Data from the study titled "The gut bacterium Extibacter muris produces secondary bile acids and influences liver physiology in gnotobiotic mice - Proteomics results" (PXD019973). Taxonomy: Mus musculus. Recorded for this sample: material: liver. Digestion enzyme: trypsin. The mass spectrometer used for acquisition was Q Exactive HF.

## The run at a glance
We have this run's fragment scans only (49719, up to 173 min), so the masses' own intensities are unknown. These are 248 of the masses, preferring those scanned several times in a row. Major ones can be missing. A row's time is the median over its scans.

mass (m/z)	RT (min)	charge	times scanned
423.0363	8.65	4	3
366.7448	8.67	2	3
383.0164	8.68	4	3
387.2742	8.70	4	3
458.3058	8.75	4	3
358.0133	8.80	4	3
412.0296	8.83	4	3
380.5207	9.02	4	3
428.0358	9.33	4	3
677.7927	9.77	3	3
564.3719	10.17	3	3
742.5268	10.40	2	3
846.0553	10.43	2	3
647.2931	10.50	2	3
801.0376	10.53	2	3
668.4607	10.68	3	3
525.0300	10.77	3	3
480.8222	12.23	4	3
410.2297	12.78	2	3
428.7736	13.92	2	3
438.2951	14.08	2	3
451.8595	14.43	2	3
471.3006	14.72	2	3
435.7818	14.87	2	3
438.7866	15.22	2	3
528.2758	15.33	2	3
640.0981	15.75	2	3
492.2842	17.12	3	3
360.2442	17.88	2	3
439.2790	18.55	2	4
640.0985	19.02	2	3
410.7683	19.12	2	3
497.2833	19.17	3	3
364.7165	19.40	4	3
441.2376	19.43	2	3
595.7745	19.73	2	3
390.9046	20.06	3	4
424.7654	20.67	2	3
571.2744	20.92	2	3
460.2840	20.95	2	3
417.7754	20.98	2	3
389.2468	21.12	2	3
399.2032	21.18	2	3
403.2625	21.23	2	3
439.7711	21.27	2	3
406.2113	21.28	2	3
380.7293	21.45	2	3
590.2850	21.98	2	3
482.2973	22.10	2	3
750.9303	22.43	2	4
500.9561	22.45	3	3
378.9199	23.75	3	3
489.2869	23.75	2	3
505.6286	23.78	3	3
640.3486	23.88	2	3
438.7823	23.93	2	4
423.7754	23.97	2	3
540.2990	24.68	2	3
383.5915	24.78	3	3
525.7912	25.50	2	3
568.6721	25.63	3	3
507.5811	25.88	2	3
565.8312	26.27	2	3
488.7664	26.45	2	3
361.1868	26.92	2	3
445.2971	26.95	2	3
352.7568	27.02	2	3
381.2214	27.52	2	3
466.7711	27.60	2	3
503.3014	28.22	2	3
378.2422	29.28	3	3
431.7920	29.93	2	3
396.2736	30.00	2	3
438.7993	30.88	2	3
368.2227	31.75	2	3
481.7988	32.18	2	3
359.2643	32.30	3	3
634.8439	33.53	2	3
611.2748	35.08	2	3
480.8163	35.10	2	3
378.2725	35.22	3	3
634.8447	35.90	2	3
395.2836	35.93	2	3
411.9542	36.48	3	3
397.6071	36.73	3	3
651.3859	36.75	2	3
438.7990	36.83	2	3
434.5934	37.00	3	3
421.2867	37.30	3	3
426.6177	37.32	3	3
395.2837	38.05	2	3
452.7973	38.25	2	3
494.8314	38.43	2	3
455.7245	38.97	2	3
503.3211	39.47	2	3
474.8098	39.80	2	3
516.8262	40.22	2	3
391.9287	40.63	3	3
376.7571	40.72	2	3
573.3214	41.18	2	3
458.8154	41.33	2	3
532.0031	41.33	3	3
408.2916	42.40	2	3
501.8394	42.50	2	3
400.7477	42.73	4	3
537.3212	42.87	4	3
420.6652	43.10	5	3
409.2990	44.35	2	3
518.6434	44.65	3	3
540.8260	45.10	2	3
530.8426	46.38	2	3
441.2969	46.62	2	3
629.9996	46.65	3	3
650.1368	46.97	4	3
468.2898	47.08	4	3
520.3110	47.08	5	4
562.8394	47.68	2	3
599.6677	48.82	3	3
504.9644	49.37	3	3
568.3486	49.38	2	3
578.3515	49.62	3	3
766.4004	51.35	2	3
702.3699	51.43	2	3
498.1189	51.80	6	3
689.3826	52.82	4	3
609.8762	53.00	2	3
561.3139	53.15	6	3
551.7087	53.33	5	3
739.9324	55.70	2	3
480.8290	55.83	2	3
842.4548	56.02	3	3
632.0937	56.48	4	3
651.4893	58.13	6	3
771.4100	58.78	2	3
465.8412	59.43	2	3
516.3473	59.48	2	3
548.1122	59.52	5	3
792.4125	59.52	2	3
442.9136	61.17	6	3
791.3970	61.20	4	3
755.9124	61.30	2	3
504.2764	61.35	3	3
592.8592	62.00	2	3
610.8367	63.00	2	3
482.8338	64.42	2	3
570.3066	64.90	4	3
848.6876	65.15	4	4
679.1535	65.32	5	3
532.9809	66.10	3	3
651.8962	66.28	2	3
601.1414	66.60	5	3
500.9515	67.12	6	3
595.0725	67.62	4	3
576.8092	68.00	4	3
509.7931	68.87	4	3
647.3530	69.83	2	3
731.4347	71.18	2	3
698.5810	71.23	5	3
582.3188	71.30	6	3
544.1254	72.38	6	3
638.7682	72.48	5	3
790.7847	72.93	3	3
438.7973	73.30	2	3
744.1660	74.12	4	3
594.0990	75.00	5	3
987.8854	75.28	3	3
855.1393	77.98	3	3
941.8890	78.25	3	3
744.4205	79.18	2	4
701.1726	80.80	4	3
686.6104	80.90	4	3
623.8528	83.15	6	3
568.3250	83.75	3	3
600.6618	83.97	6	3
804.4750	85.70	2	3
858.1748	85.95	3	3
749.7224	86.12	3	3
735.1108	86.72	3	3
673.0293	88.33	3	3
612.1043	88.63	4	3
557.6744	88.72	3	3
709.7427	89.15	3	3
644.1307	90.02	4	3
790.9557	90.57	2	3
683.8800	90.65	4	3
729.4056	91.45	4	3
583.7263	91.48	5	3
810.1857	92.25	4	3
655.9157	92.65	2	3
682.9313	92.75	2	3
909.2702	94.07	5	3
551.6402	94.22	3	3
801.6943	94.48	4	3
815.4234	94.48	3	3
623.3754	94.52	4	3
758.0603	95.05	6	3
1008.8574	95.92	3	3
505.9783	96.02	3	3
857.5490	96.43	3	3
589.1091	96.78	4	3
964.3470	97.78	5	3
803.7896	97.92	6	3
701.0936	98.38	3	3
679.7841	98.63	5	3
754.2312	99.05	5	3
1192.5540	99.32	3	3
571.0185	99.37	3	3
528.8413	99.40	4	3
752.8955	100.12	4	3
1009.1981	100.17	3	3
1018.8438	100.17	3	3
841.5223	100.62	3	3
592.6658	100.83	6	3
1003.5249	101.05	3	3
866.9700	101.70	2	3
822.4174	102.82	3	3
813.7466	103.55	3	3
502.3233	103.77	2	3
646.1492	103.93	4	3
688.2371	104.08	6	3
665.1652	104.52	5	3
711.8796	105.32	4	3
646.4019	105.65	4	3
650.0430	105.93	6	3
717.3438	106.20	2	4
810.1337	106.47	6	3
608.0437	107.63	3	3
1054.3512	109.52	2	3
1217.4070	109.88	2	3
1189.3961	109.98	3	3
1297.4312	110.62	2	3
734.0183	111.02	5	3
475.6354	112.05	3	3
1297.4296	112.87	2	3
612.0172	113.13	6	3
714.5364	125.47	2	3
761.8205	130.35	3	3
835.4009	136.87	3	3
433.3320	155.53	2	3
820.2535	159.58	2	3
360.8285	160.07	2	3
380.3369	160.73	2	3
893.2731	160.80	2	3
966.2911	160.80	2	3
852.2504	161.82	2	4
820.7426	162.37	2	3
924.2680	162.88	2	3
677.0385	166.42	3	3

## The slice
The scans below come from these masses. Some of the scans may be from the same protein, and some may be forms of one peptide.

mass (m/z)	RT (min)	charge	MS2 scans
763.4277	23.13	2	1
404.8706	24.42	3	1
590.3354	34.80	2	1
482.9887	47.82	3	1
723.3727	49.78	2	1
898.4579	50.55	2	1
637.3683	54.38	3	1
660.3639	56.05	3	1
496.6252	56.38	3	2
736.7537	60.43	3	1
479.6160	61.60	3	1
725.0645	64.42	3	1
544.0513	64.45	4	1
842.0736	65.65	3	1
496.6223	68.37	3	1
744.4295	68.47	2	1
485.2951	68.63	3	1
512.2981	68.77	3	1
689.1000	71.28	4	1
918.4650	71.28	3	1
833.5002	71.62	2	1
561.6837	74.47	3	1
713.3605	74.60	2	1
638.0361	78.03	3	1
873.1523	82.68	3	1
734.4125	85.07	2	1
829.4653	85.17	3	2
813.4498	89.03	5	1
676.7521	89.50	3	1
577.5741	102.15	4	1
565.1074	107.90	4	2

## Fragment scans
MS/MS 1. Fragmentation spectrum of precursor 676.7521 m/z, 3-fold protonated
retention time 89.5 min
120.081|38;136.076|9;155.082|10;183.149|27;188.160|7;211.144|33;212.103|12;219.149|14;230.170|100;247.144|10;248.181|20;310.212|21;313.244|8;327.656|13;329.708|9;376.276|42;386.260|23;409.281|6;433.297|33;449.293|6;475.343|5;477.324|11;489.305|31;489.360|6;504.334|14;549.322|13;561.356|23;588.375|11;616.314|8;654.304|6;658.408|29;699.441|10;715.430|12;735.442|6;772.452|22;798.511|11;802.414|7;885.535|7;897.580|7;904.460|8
Rank 1: MK(tmt)PLVVFVLGGPGAGK(tmt) (very high)
Source protein: UMP-CMP kinase (Cmpk1, Q9DBP5)
Peak labels:
mz,ion
230.170,cleaved tag
376.276,y1
120.081,immonium F
433.297,y2
211.144,internal PL
489.305,b2
658.408,y5
183.149,internal PL-CO
561.356,y4
772.452,y7
310.212,internal PLV
219.149,internal VF-CO
504.334,y3
212.103,internal GGP
715.430,y6
798.511,b5
155.082,internal GP
247.144,internal VF
699.441,b4
329.708,y5 2+
885.535,y8
897.580,b6
409.281,internal PLVV
449.293,b6 2+

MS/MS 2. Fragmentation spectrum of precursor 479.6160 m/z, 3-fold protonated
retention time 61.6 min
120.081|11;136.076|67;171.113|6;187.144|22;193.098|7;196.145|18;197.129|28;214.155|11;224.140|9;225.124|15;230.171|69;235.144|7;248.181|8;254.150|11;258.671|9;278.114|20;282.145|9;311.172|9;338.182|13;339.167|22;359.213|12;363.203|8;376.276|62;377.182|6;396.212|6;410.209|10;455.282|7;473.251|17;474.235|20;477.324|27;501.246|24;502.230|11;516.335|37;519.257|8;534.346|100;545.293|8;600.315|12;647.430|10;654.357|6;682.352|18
Rank 1: QLGGYVATIGTK(tmt) (high)
Source protein: Regucalcin (Rgn, Q64374)
Peak labels:
mz,ion
534.346,y3
230.171,cleaved tag
136.076,immonium Y
376.276,y1
516.335,y3-H2O
477.324,y2
501.246,b5-H2O
339.167,b4-NH3
278.114,internal GGY
225.124,b2-NH3
338.182,b4-H2O
600.315,b6-H2O
214.155,a2
502.230,b5-NH3
647.430,y4
258.671,y3-H2O 2+
282.145,b3-NH3
224.140,b2-H2O
519.257,b5
377.182,internal GGYV
171.113,internal LG

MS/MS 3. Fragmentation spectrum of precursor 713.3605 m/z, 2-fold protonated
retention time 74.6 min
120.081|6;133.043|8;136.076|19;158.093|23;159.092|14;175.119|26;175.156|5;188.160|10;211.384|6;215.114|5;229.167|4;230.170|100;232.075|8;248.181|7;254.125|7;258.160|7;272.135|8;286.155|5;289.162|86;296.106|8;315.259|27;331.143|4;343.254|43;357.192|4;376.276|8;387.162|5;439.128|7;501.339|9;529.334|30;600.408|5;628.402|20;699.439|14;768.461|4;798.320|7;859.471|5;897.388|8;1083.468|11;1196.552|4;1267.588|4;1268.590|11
Rank 1: (tmt)-LWVAC(cam)YN(deam)GGR (very high)
Source protein: Regucalcin (Rgn, Q64374)
Peak labels:
mz,ion
230.170,cleaved tag
289.162,y3
343.254,b1
529.334,b2
315.259,a1
175.119,y1
158.093,y1-NH3
628.402,b3
136.076,immonium Y
699.439,b4
159.092,immonium W
1083.468,y9
501.339,a2
272.135,y3-NH3
133.043,immonium C(cam)
897.388,y8
232.075,internal AC(cam)
798.320,y7
258.160,internal WV-CO
439.128,internal C(cam)YN(deam)
600.408,a3
215.114,y2-NH3
286.155,internal WV
859.471,b5
387.162,y4-NH3
331.143,internal VAC(cam)
357.192,internal WVA

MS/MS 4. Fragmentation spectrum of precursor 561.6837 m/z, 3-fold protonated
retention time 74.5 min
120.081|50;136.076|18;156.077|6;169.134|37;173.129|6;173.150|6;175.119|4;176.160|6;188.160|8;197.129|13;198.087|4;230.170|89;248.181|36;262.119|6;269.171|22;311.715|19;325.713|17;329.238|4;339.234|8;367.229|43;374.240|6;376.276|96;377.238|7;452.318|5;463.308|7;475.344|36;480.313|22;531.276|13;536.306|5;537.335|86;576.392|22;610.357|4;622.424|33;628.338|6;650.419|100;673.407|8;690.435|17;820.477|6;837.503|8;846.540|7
Rank 1: (tmt)-HLGLPVFNTVK(tmt) (very high)
Source protein: Succinate--CoA ligase [ADP/GDP-forming] subunit alpha, mitochondrial (Suclg1, Q9WUM5)
Peak labels:
mz,ion
650.419,b4
376.276,y1
230.170,cleaved tag
537.335,b3
120.081,immonium F
367.229,b1
169.134,internal PV-CO
475.344,y2
622.424,a4
576.392,y3
480.313,b2
269.171,b3 2+
690.435,y4
325.713,b4 2+
197.129,internal PV
673.407,y4-NH3
339.234,a1
837.503,y5
846.540,b6
262.119,internal FN
374.240,b5 2+
820.477,y5-NH3
452.318,a2

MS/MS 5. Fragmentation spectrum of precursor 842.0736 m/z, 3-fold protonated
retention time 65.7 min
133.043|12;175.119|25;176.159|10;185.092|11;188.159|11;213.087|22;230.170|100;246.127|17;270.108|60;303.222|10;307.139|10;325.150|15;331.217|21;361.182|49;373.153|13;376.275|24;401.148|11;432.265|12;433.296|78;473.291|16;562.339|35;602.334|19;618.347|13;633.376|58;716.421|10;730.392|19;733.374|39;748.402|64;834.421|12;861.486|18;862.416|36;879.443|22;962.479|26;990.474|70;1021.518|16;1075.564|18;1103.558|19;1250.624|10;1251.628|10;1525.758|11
Rank 1: MEK(tmt)DEQIPDGMC(cam)IDAEGK(tmt) (very high)
Source protein: Regucalcin (Rgn, Q64374)
Peak labels:
mz,ion
230.170,cleaved tag
433.296,y2
990.474,b6
748.402,y5
270.108,internal PDG
633.376,y4
733.374,b4
862.416,b5
562.339,y3
962.479,a6
376.275,y1
213.087,internal PD
730.392,y5-H2O
1103.558,b7
602.334,internal EK(tmt)D
1075.564,a7
861.486,y6
473.291,internal K(tmt)D
1021.518,y7
618.347,b3
133.043,immonium C(cam)
834.421,a5
401.148,internal PDGM
185.092,internal PD-CO

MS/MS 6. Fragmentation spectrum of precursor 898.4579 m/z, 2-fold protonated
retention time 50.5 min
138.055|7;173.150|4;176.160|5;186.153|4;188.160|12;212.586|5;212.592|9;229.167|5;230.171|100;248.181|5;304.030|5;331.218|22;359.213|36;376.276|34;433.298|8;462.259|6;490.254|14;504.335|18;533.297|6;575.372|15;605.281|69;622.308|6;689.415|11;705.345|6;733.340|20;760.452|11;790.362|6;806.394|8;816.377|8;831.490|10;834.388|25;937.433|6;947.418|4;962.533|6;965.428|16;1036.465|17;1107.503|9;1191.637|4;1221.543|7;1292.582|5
Rank 1: (tmt)-EMDQTMAANAQK(tmt) (very high)
Source protein: UMP-CMP kinase (Cmpk1, Q9DBP5)
Peak labels:
mz,ion
230.171,cleaved tag
605.281,b3
359.213,b1
376.276,y1
834.388,b5
331.218,a1
733.340,b4
504.335,y2
1036.465,b7
965.428,b6
575.372,y3
490.254,b2
760.452,y5
689.415,y4
831.490,y6
1107.503,b8
816.377,b5-H2O
806.394,a5
1221.543,b9
962.533,y7
705.345,a4
462.259,a2
937.433,a6
1292.582,b10
1191.637,y9
947.418,b6-H2O

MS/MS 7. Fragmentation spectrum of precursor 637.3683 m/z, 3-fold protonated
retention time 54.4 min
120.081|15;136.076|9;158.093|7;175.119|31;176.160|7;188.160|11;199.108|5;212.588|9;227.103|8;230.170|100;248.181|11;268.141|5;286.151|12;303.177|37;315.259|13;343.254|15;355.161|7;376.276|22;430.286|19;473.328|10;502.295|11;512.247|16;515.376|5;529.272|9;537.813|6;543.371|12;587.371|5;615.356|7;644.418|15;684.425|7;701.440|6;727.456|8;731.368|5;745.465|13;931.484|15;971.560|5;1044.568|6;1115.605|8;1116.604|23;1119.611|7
Rank 1: (tmt)-AK(tmt)SEEALSEMK(tmt) (high)
Source protein: Ankycorbin (Rai14, Q9EP71)
Peak labels:
mz,ion
230.170,cleaved tag
376.276,y1
502.295,b5 2+
537.813,b6 2+

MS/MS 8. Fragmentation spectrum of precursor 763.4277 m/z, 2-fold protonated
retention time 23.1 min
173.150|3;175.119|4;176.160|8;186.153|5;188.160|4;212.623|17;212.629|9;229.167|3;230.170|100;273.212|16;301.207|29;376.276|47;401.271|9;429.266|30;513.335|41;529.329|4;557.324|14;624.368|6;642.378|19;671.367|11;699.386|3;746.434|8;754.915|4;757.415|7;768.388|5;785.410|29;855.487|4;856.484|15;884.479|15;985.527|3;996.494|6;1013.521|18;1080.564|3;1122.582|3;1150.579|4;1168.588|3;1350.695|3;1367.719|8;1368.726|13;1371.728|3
Rank 1: (tmt)-AQQNNVEHK(tmt) (very high)
Source protein: Small ribosomal subunit protein eS7 (Rps7, P62082)
Peak labels:
mz,ion
230.170,cleaved tag
376.276,y1
513.335,y2
429.266,b2
785.410,b5
301.207,b1
642.378,y3
1013.521,b7
273.212,a1
884.479,b6
856.484,a6
557.324,b3
671.367,b4
401.271,a2
757.415,a5
624.368,y3-H2O
996.494,b7-NH3
768.388,b5-NH3
754.915,p-NH3 2+
1150.579,b8
855.487,y5
529.329,a3
985.527,a7
1080.564,y7-NH3
1122.582,a8

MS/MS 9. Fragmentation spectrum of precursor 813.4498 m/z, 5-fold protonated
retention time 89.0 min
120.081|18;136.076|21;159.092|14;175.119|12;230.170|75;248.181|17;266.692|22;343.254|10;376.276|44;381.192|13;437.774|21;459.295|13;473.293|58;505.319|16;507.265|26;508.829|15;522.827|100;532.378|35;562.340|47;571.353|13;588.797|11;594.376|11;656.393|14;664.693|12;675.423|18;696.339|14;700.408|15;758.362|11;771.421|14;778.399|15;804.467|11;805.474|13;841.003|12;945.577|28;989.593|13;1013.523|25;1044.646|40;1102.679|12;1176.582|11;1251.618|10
Rank 1: (tmt)-K(tmt)SEAAVPPWVESHDEETIQQQILALSADK(tmt)R (high)
Source protein: Synapse-associated protein 1 (Syap1, Q9D5V6)
Peak labels:
mz,ion
522.827,b6 2+
230.170,cleaved tag
473.293,b5 2+
1044.646,b6
532.378,y2
945.577,b5
266.692,y2 2+
437.774,b4 2+
159.092,immonium W
696.339,internal PPWVES
571.353,b7 2+
989.593,y7
805.474,y5
381.192,internal PPW
1102.679,y8
175.119,y1
664.693,b14 3+

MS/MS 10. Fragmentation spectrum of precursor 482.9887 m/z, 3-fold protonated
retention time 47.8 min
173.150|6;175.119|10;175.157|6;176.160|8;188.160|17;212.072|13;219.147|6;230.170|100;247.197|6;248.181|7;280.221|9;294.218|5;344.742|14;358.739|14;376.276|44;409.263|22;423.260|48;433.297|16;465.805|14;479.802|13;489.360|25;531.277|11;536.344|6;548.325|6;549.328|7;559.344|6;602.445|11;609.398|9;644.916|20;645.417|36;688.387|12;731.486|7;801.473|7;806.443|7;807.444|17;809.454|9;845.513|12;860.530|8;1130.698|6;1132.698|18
Rank 1: no confident match

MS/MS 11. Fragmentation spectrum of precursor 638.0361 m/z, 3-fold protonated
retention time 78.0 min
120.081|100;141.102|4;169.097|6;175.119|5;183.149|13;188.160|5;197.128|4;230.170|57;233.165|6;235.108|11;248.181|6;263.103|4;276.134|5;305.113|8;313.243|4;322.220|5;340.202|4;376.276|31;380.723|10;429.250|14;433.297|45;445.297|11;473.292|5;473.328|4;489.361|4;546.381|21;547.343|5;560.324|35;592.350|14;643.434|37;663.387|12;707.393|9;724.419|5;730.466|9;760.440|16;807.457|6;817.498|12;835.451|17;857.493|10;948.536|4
Rank 1: SK(tmt)DFQLFSSPLGK(tmt) (very high)
Source protein: Serotransferrin (Tf, Q921I1)
Peak labels:
mz,ion
120.081,immonium F
230.170,cleaved tag
433.297,y2
643.434,y4
560.324,b3
376.276,y1
546.381,y3
835.451,b5
817.498,y6
445.297,b2
235.108,internal FS
730.466,y5
707.393,b4
807.457,a5
473.292,internal K(tmt)D
322.220,y4 2+
276.134,internal FQ
263.103,internal DF
948.536,b6

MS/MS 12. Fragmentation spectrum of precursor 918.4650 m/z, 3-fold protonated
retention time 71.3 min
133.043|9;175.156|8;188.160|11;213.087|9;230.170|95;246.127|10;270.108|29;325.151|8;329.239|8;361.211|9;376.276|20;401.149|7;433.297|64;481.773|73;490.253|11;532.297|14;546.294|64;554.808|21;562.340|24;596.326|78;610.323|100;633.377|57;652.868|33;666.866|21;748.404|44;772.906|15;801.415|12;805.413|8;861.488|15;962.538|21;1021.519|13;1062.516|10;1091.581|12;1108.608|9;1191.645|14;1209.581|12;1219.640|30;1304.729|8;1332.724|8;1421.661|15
Compared with scan 5, this peptide measures about 229.17 Da heavier. Recurring here: scan 5's y1, y2, y3, y4, y5, y6 and y7. Moved by the same mass: scan 5's b4 to 962.538, b5 to 1091.581, b6 to 1219.640, b7 to 1332.724.
Rank 1: (tmt)-MEK(tmt)DEQIPDGMC(cam)IDAEGK(tmt) (very high)
Source protein: Regucalcin (Rgn, Q64374)
Peak labels:
mz,ion
610.323,b6 2+
230.170,cleaved tag
481.773,b4 2+
546.294,b5 2+
433.297,y2
633.377,y4
748.404,y5
1219.640,b6
270.108,internal PDG
562.340,y3
666.866,b7 2+
962.538,b4
376.276,y1
1421.661,y11
861.488,y6
772.906,b9 2+
1191.645,a6
1021.519,y7
1091.581,b5
801.415,b10 2+
1209.581,y9
490.253,b2
213.087,internal PD
361.211,b1
133.043,immonium C(cam)
1332.724,b7
1304.729,a7
401.149,internal PDGM

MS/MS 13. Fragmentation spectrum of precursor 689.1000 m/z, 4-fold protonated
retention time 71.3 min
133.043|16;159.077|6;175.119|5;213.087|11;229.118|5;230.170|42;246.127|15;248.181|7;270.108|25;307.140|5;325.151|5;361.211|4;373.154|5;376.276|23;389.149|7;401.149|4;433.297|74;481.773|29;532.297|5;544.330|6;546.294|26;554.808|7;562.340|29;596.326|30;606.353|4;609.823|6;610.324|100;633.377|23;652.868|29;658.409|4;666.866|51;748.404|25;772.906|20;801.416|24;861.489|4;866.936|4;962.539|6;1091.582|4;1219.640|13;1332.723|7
The same neutral mass as scan 12, at another charge and at about the same time. The peaks in common include that scan's b9 2+, b10 2+, y1, y2, y3, y4, y5 and y6.
Rank 1: (tmt)-MEK(tmt)DEQIPDGMC(cam)IDAEGK(tmt) (very high)
Source protein: Regucalcin (Rgn, Q64374)
Peak labels:
mz,ion
610.324,b6 2+
433.297,y2
666.866,b7 2+
230.170,cleaved tag
481.773,b4 2+
562.340,y3
546.294,b5 2+
270.108,internal PDG
748.404,y5
801.416,b10 2+
633.377,y4
376.276,y1
772.906,b9 2+
133.043,immonium C(cam)
1219.640,b6
213.087,internal PD
1332.723,b7
389.149,internal C(cam)ID
544.330,y3-H2O
962.539,b4
229.118,internal ID
861.489,y6
361.211,b1
866.936,b11 2+
401.149,internal PDGM
1091.582,b5

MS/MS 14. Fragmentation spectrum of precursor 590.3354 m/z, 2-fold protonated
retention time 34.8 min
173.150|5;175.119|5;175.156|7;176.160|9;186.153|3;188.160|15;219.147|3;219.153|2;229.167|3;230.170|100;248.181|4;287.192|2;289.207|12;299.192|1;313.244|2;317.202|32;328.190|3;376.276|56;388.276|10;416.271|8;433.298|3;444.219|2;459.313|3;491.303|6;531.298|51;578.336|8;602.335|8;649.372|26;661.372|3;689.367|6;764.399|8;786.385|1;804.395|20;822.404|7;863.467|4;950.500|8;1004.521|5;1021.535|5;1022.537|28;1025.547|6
Rank 1: (tmt)-SVDEGSK(tmt) (high)
Source protein: Cadherin-4 (Cdh4, P39038) (or a close relative)
Peak labels:
mz,ion
230.170,cleaved tag
376.276,y1
531.298,b3
317.202,b1
649.372,y4
804.395,b6
289.207,a1
388.276,a2
764.399,y5
416.271,b2
863.467,y6
786.385,b6-H2O

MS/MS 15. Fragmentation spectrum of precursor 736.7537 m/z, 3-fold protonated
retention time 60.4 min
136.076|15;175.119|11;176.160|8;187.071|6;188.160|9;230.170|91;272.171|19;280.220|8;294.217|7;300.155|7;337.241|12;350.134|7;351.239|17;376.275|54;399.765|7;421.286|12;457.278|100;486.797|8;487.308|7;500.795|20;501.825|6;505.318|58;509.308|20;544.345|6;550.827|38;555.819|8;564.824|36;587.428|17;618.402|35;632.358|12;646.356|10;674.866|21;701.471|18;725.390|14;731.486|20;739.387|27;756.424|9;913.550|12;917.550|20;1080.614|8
Rank 1: (tmt)-K(tmt)NPDSQYGELIEK(tmt) (very high)
Source protein: UMP-CMP kinase (Cmpk1, Q9DBP5)
Peak labels:
mz,ion
457.278,b4 2+
230.170,cleaved tag
505.318,y2
376.275,y1
564.824,b6 2+
618.402,y3
739.387,b9 2+
674.866,b8 2+
731.486,y4
917.550,y6
500.795,b5 2+
701.471,b2
587.428,b1
351.239,b2 2+
136.076,immonium Y
913.550,b4
646.356,b7 2+
1080.614,y7
555.819,b6-H2O 2+
300.155,internal GEL
294.217,b1 2+
487.308,y2-H2O
399.765,b3 2+
350.134,internal YGE
187.071,internal GE

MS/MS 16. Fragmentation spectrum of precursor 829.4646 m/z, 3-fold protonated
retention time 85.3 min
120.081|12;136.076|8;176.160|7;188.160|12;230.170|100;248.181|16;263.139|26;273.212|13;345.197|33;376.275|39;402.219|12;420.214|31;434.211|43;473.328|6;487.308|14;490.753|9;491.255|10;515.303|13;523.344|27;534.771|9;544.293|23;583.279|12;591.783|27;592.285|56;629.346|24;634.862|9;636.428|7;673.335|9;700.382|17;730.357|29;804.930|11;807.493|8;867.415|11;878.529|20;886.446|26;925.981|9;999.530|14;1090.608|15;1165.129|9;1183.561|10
Rank 1: (tmt)-DGLNAEGLLRQPDAGNIFK(tmt) (very high)
Source protein: Regucalcin (Rgn, Q64374)
Peak labels:
mz,ion
230.170,cleaved tag
376.275,y1
345.197,b1
523.344,y2
886.446,b7
629.346,b4
878.529,y6
700.382,b5
1090.608,y8
487.308,a3
999.530,b8
515.303,b3
402.219,b2
120.081,immonium F
804.930,b13 2+
634.862,b10 2+
925.981,b16 2+
807.493,y5
636.428,y3

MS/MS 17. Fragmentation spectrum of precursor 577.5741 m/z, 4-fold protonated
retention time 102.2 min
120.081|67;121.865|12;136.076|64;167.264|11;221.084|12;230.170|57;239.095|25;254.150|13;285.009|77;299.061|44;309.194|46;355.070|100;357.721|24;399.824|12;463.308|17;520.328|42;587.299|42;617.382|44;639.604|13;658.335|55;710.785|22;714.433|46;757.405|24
Rank 1: (tmt)-ENNAVYAFLGLTAPPGSK(tmt) (high)
Source protein: Adapter Sh3bgrl (Sh3bgrl, Q9JJU8)
Peak labels:
mz,ion
120.081,immonium F
136.076,immonium Y
230.170,cleaved tag
658.335,b4
714.433,y5
309.194,y4 2+
617.382,y4
587.299,b3
520.328,y3
757.405,b5
357.721,y5 2+
463.308,y2

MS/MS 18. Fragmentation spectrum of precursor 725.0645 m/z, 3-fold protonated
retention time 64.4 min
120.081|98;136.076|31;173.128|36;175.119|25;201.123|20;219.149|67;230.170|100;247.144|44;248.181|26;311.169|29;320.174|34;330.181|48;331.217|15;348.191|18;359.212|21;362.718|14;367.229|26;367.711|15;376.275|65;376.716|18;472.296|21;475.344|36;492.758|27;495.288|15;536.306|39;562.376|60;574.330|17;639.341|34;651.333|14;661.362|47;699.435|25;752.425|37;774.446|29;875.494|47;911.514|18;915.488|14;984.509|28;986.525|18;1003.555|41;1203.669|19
Rank 1: (tmt)-HQGSLYSLFPDHSVK(tmt) (very high)
Source protein: Regucalcin (Rgn, Q64374)
Peak labels:
mz,ion
230.170,cleaved tag
120.081,immonium F
376.275,y1
562.376,y3
330.181,internal SLF-H2O
752.425,b5
475.344,y2
173.128,internal SL-CO
639.341,b4
320.174,b4 2+
136.076,immonium Y
311.169,b4-H2O 2+
984.509,b7-H2O
492.758,b7-H2O 2+
367.229,b1
699.435,y4
201.123,internal SL
376.716,b5 2+
911.514,y6
348.191,internal SLF
495.288,b2
367.711,b5-H2O 2+
915.488,b6

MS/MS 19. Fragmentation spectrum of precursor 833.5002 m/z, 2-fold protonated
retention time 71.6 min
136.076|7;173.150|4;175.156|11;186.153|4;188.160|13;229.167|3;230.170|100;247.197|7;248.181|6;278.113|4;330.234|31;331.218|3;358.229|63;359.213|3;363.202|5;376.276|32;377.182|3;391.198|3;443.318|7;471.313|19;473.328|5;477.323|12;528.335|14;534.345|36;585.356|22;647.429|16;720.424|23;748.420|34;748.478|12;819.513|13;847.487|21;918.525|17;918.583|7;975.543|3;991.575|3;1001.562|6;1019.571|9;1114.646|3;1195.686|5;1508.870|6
Compared with scan 2, this peptide measures about 229.16 Da heavier. Shared peaks include scan 2's y1, y2, y3 and y4. Shifted by that mass: scan 2's b5 to 748.420.
Rank 1: (tmt)-QLGGYVATIGTK(tmt) (very high)
Source protein: Regucalcin (Rgn, Q64374)
Peak labels:
mz,ion
230.170,cleaved tag
358.229,b1
534.345,y3
748.420,b5
376.276,y1
330.234,a1
720.424,a5
585.356,b4
847.487,b6
471.313,b2
918.525,b7
647.429,y4
528.335,b3
819.513,y6
477.323,y2
748.478,y5
1019.571,b8
443.318,a2
918.583,y7
136.076,immonium Y
1001.562,b8-H2O
1195.686,y10
278.113,internal GGY
1114.646,b9-H2O
377.182,internal GGYV
391.198,internal LGGY
991.575,a8

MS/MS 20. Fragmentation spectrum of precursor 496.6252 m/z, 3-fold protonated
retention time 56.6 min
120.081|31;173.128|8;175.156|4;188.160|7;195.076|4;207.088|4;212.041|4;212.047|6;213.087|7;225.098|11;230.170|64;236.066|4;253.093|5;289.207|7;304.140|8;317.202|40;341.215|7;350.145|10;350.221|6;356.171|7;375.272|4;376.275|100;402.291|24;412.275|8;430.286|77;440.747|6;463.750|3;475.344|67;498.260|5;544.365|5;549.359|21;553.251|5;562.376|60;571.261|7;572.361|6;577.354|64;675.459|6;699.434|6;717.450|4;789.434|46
Compared with scan 18, this peptide measures about 685.32 Da lighter. Shared peaks include scan 18's y1, y2, y3 and y4.
Rank 1: (tmt)-SLFPDHSVK(tmt) (very high)
Source protein: Regucalcin (Rgn, Q64374)
Peak labels:
mz,ion
376.275,y1
430.286,b2
475.344,y2
577.354,b3
230.170,cleaved tag
562.376,y3
789.434,b5
317.202,b1
120.081,immonium F
402.291,a2
549.359,a3
225.098,internal HS
350.145,internal PDH
412.275,b2-H2O
341.215,y4-H2O 2+
289.207,a1
213.087,internal PD
699.434,y4
350.221,y4 2+
498.260,b7-H2O 2+
544.365,y3-H2O
253.093,internal DH
207.088,internal HS-H2O
463.750,b6 2+

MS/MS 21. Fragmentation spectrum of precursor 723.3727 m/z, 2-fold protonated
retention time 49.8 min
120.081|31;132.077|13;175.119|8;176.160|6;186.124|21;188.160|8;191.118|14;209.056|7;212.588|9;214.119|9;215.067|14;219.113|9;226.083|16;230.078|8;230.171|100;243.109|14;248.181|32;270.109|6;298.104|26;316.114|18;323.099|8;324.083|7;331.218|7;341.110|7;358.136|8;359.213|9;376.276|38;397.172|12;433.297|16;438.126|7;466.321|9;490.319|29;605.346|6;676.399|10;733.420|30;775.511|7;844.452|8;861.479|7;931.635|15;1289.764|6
Rank 1: NQDNLQGWNK(tmt) (very high)
Source protein: UMP-CMP kinase (Cmpk1, Q9DBP5)
Peak labels:
mz,ion
230.171,cleaved tag
376.276,y1
733.420,y4
490.319,y2
226.083,b2-NH3
243.109,b2
676.399,y3
844.452,y5-NH3
358.136,b3
861.479,y5
341.110,b3-NH3

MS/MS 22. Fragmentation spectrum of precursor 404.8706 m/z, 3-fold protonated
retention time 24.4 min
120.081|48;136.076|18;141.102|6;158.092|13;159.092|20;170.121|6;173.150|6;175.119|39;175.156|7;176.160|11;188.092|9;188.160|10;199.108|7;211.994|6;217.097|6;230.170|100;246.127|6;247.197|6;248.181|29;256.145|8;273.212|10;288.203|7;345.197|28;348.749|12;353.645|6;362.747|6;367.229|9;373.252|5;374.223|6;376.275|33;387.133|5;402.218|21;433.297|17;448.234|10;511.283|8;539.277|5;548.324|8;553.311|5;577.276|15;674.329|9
Rank 1: (tmt)-N(deam)GHPEC(cam)IR (very high)
Source protein: Ankycorbin (Rai14, Q9EP71)
Peak labels:
mz,ion
230.170,cleaved tag
175.119,y1
345.197,b1
402.218,b2
577.276,y4
158.092,y1-NH3
448.234,y3
674.329,y5
511.283,a3
288.203,y2
374.223,a2
539.277,b3
387.133,internal PEC(cam)

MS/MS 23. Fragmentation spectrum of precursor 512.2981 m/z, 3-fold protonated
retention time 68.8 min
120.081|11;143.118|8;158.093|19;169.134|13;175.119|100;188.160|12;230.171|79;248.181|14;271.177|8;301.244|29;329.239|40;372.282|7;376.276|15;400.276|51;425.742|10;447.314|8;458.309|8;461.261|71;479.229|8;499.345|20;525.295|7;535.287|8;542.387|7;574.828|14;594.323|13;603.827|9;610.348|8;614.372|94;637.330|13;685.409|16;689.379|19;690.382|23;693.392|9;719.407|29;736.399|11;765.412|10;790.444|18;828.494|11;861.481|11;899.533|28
Rank 1: not identified

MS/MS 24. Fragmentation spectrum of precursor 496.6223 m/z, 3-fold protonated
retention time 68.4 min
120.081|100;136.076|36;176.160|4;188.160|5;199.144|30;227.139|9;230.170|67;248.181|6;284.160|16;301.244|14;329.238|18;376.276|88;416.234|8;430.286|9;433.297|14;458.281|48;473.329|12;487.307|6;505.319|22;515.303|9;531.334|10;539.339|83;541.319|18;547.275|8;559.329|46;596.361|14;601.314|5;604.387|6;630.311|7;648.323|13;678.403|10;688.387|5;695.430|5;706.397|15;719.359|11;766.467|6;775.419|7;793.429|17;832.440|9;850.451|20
Rank 1: (tmt)-VETFSGVYK(tmt) (very high)
Source protein: Small ribosomal subunit protein eS7 (Rps7, P62082)
Peak labels:
mz,ion
120.081,immonium F
376.276,y1
539.339,y2
230.170,cleaved tag
458.281,b2
559.329,b3
136.076,immonium Y
850.451,b6
329.238,b1
541.319,b3-H2O
793.429,b5
706.397,b4
301.244,a1
678.403,y4-NH3
531.334,a3
430.286,a2
832.440,b6-H2O
775.419,b5-H2O
695.430,y4
688.387,b4-H2O

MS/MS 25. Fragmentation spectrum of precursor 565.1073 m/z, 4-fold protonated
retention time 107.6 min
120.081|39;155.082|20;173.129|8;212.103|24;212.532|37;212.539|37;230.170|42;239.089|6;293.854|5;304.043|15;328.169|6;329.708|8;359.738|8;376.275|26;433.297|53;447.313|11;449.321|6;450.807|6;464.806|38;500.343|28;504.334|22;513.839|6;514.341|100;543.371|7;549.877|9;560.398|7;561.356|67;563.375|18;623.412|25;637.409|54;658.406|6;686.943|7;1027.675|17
Against scan 1, the neutral mass is about 229.17 Da heavier. Recurring here: scan 1's y1, y2, y3, y4, y5 and y5 2+. Shifted by that mass: scan 1's b5 to 1027.675.
Rank 1: (tmt)-MK(tmt)PLVVFVLGGPGAGK(tmt) (very high)
Source protein: UMP-CMP kinase (Cmpk1, Q9DBP5)
Peak labels:
mz,ion
514.341,b5 2+
561.356,y4
637.409,b7 2+
433.297,y2
230.170,cleaved tag
120.081,immonium F
464.806,b4 2+
376.275,y1
212.103,internal GGP
504.334,y3
155.082,internal GP
1027.675,b5
329.708,y5 2+
359.738,b2 2+
686.943,b8 2+
658.406,y5

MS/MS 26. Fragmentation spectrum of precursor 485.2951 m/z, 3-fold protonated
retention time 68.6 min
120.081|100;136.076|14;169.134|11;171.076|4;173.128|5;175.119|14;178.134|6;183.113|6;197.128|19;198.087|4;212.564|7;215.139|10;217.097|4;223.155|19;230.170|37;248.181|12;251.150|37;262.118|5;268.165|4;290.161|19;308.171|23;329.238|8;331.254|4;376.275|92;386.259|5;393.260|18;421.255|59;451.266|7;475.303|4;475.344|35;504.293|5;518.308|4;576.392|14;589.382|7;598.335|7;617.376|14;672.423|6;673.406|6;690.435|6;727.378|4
Relative to scan 4, the neutral mass is about 229.17 Da lighter. Recurring here: that scan's y1, y2, y3 and y4. Moved by the same mass: scan 4's b2 to 251.150, b3 to 308.171, b4 to 421.255, b6 to 617.376.
Rank 1: HLGLPVFNTVK(tmt) (very high)
Source protein: Succinate--CoA ligase [ADP/GDP-forming] subunit alpha, mitochondrial (Suclg1, Q9WUM5)
Peak labels:
mz,ion
120.081,immonium F
376.275,y1
421.255,b4
251.150,b2
230.170,cleaved tag
475.344,y2
308.171,b3
197.128,internal PV
223.155,a2
290.161,b3-H2O
393.260,a4
617.376,b6
576.392,y3
169.134,internal PV-CO
589.382,a6
672.423,y4-H2O
690.435,y4
673.406,y4-NH3
262.118,internal FN
268.165,internal GLP
518.308,b5

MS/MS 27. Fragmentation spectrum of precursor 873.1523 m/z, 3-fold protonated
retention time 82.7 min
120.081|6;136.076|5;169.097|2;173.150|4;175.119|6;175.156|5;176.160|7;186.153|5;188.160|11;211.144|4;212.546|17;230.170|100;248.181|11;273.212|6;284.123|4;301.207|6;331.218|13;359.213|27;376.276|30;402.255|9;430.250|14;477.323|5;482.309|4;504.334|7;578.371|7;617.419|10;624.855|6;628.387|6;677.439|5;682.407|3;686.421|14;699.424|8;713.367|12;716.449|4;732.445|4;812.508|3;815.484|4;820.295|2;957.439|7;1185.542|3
Rank 1: (tmt)-EAPADEDIDTLK(tmt)QDLQK(tmt) as its M+1 isotope (very high)
Source protein: Ankycorbin (Rai14, Q9EP71)
Peak labels:
mz,ion
230.170,cleaved tag
376.276,y1
359.213,b1
430.250,b2
331.218,a1
713.367,b5
617.419,y3
402.255,a2
957.439,b7
504.334,y2
284.123,internal PAD
732.445,y4
716.449,y8 2+
1185.542,b9

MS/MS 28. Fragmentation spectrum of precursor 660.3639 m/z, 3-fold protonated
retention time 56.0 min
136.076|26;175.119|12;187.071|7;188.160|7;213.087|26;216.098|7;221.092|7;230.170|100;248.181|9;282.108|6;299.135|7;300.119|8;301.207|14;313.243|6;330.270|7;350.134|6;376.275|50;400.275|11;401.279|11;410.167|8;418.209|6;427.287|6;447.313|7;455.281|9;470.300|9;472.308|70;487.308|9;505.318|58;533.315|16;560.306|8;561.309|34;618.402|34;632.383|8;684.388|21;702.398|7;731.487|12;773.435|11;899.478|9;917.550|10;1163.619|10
Against scan 15, this peptide measures about 229.17 Da lighter. Recurring here: that scan's y1, y2, y3, y4 and y6. Shifted by that mass: scan 15's b2 to 472.308, b4 to 684.388.
Rank 1: K(tmt)NPDSQYGELIEK(tmt) (high); alternatively (tmt)-KNPDSQYGELIEK(tmt) (very low)
Too few site-determining ions to place the modification firmly.
Source protein: UMP-CMP kinase (Cmpk1, Q9DBP5)
Peak labels for the first candidate:
mz,ion
230.170,cleaved tag
472.308,b2
505.318,y2
376.275,y1
618.402,y3
213.087,internal PD
136.076,immonium Y
684.388,b4
731.487,y4
917.550,y6
487.308,y2-H2O
455.281,b2-NH3
899.478,b6
300.119,internal PDS
216.098,internal SQ
330.270,a1
221.092,internal YG
187.071,internal GE
350.134,internal YGE
282.108,internal PDS-H2O

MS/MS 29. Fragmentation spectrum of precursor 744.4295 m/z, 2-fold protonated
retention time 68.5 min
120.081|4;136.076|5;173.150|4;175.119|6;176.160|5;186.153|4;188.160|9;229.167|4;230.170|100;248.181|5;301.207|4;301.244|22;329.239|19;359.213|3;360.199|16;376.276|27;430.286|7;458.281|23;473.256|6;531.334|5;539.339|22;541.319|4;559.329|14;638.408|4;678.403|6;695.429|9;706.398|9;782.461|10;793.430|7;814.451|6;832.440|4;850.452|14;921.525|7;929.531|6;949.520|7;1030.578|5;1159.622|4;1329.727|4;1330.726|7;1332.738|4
Same neutral mass as scan 24, in a different charge state and at about the same time. Shared peaks include scan 24's b2, b3, b4, b5, b6, y1, y2 and y4.
Rank 1: (tmt)-VETFSGVYK(tmt) (very high)
Source protein: Small ribosomal subunit protein eS7 (Rps7, P62082)
Peak labels:
mz,ion
230.170,cleaved tag
376.276,y1
458.281,b2
539.339,y2
301.244,a1
329.239,b1
559.329,b3
850.452,b6
782.461,y5
695.429,y4
706.398,b4
949.520,b7
921.525,a7
430.286,a2
793.430,b5
929.531,y6
678.403,y4-NH3
1030.578,y7
531.334,a3
136.076,immonium Y
120.081,immonium F
832.440,b6-H2O
1159.622,y8
541.319,b3-H2O
638.408,y3

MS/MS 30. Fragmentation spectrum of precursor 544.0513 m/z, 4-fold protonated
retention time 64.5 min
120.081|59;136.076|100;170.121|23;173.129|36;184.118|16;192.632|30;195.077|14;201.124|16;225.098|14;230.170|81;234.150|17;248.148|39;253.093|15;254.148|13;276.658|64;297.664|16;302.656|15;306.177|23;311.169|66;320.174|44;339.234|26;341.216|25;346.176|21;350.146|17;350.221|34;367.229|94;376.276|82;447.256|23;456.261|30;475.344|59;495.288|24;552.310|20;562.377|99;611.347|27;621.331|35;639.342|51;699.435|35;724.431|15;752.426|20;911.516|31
Same neutral mass as scan 18, at another charge and at about the same time. Shared peaks include that scan's b4, b4 2+, b5, y1, y2, y3, y4 and y6.
Rank 1: (tmt)-HQGSLYSLFPDHSVK(tmt) (very high)
Source protein: Regucalcin (Rgn, Q64374)
Peak labels:
mz,ion
136.076,immonium Y
562.377,y3
367.229,b1
376.276,y1
230.170,cleaved tag
311.169,b4-H2O 2+
276.658,b3 2+
475.344,y2
120.081,immonium F
639.342,b4
320.174,b4 2+
248.148,b2 2+
173.129,internal SL-CO
699.435,y4
621.331,b4-H2O
350.221,y4 2+
911.516,y6
456.261,y6 2+
611.347,a4
339.234,a1
341.216,y4-H2O 2+
495.288,b2
447.256,y6-H2O 2+
552.310,b3
752.426,b5
350.146,internal PDH
184.118,b1 2+
201.124,internal SL
253.093,internal DH
724.431,a5
225.098,internal HS

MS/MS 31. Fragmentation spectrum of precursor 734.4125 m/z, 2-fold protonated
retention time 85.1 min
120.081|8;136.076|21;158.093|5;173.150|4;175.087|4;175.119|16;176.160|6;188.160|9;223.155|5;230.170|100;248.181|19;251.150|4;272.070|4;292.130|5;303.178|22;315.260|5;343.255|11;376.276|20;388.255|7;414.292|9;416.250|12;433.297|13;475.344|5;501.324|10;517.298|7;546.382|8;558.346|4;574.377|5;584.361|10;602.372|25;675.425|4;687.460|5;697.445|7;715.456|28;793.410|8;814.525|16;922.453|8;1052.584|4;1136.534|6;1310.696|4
Rank 1: (tmt)-WTFEELGK(tmt) (high)
Source protein: Acyl-coenzyme A synthetase ACSM5, mitochondrial (Acsm5, Q8BGA8)
Peak labels:
mz,ion
230.170,cleaved tag
376.276,y1
433.297,y2
416.250,b1
120.081,immonium F
922.453,b5
546.382,y3
793.410,b4
517.298,b2
388.255,a1
675.425,y4
1052.584,y7

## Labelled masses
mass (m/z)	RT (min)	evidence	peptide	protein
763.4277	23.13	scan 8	(tmt)-AQQNNVEHK(tmt)	Rps7
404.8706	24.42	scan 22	(tmt)-N(deam)GHPEC(cam)IR	Rai14
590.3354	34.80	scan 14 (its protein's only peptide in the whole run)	(tmt)-SVDEGSK(tmt)	Cdh4 (or a close relative) (rests on one peptide)
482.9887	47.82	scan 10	no label	-
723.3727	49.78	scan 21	NQDNLQGWNK(tmt)	Cmpk1
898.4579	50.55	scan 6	(tmt)-EMDQTMAANAQK(tmt)	Cmpk1
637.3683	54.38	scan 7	(tmt)-AK(tmt)SEEALSEMK(tmt)	Rai14
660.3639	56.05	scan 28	K(tmt)NPDSQYGELIEK(tmt) (site uncertain)	Cmpk1
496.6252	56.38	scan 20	(tmt)-SLFPDHSVK(tmt)	Rgn
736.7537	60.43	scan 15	(tmt)-K(tmt)NPDSQYGELIEK(tmt)	Cmpk1
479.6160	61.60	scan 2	QLGGYVATIGTK(tmt)	Rgn
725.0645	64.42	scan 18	(tmt)-HQGSLYSLFPDHSVK(tmt)	Rgn
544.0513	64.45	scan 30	(tmt)-HQGSLYSLFPDHSVK(tmt)	Rgn
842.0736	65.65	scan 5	MEK(tmt)DEQIPDGMC(cam)IDAEGK(tmt)	Rgn
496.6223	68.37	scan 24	(tmt)-VETFSGVYK(tmt)	Rps7
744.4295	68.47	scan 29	(tmt)-VETFSGVYK(tmt)	Rps7
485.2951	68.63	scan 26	HLGLPVFNTVK(tmt)	Suclg1
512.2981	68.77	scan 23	no label	-
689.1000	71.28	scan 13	(tmt)-MEK(tmt)DEQIPDGMC(cam)IDAEGK(tmt)	Rgn
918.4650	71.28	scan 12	(tmt)-MEK(tmt)DEQIPDGMC(cam)IDAEGK(tmt)	Rgn
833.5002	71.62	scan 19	(tmt)-QLGGYVATIGTK(tmt)	Rgn
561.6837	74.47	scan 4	(tmt)-HLGLPVFNTVK(tmt)	Suclg1
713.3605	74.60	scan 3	(tmt)-LWVAC(cam)YN(deam)GGR	Rgn
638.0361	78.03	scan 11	SK(tmt)DFQLFSSPLGK(tmt)	Tf
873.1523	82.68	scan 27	(tmt)-EAPADEDIDTLK(tmt)QDLQK(tmt) as its M+1 isotope	Rai14
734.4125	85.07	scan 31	(tmt)-WTFEELGK(tmt)	Acsm5
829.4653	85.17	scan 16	(tmt)-DGLNAEGLLRQPDAGNIFK(tmt)	Rgn
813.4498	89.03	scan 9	(tmt)-K(tmt)SEAAVPPWVESHDEETIQQQILALSADK(tmt)R	Syap1
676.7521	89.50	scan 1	MK(tmt)PLVVFVLGGPGAGK(tmt)	Cmpk1
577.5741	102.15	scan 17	(tmt)-ENNAVYAFLGLTAPPGSK(tmt)	Sh3bgrl
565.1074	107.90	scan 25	(tmt)-MK(tmt)PLVVFVLGGPGAGK(tmt)	Cmpk1

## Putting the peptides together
- Scans 1, 6, 15, 21, 25 and 28: 4 peptides of UMP-CMP kinase (Cmpk1, Q9DBP5). These scans cover residues 1-16, 43-55, 75-86 and 97-106 of its 196 residues.
- Scans 2, 3, 5, 12, 13, 16, 18, 19, 20 and 30: 6 peptides of Regucalcin (Rgn, Q64374). These scans cover residues 65-76, 130-144, 196-223 and 265-283 of its 299 residues.
- Scans 7, 22 and 27: 3 peptides of Ankycorbin (Rai14, Q9EP71). These scans cover residues 96-103, 525-541 and 692-702 of its 979 residues.
- Scans 8, 24 and 29: 2 peptides of Small ribosomal subunit protein eS7 (Rps7, P62082). These scans cover residues 161-178 of its 194 residues.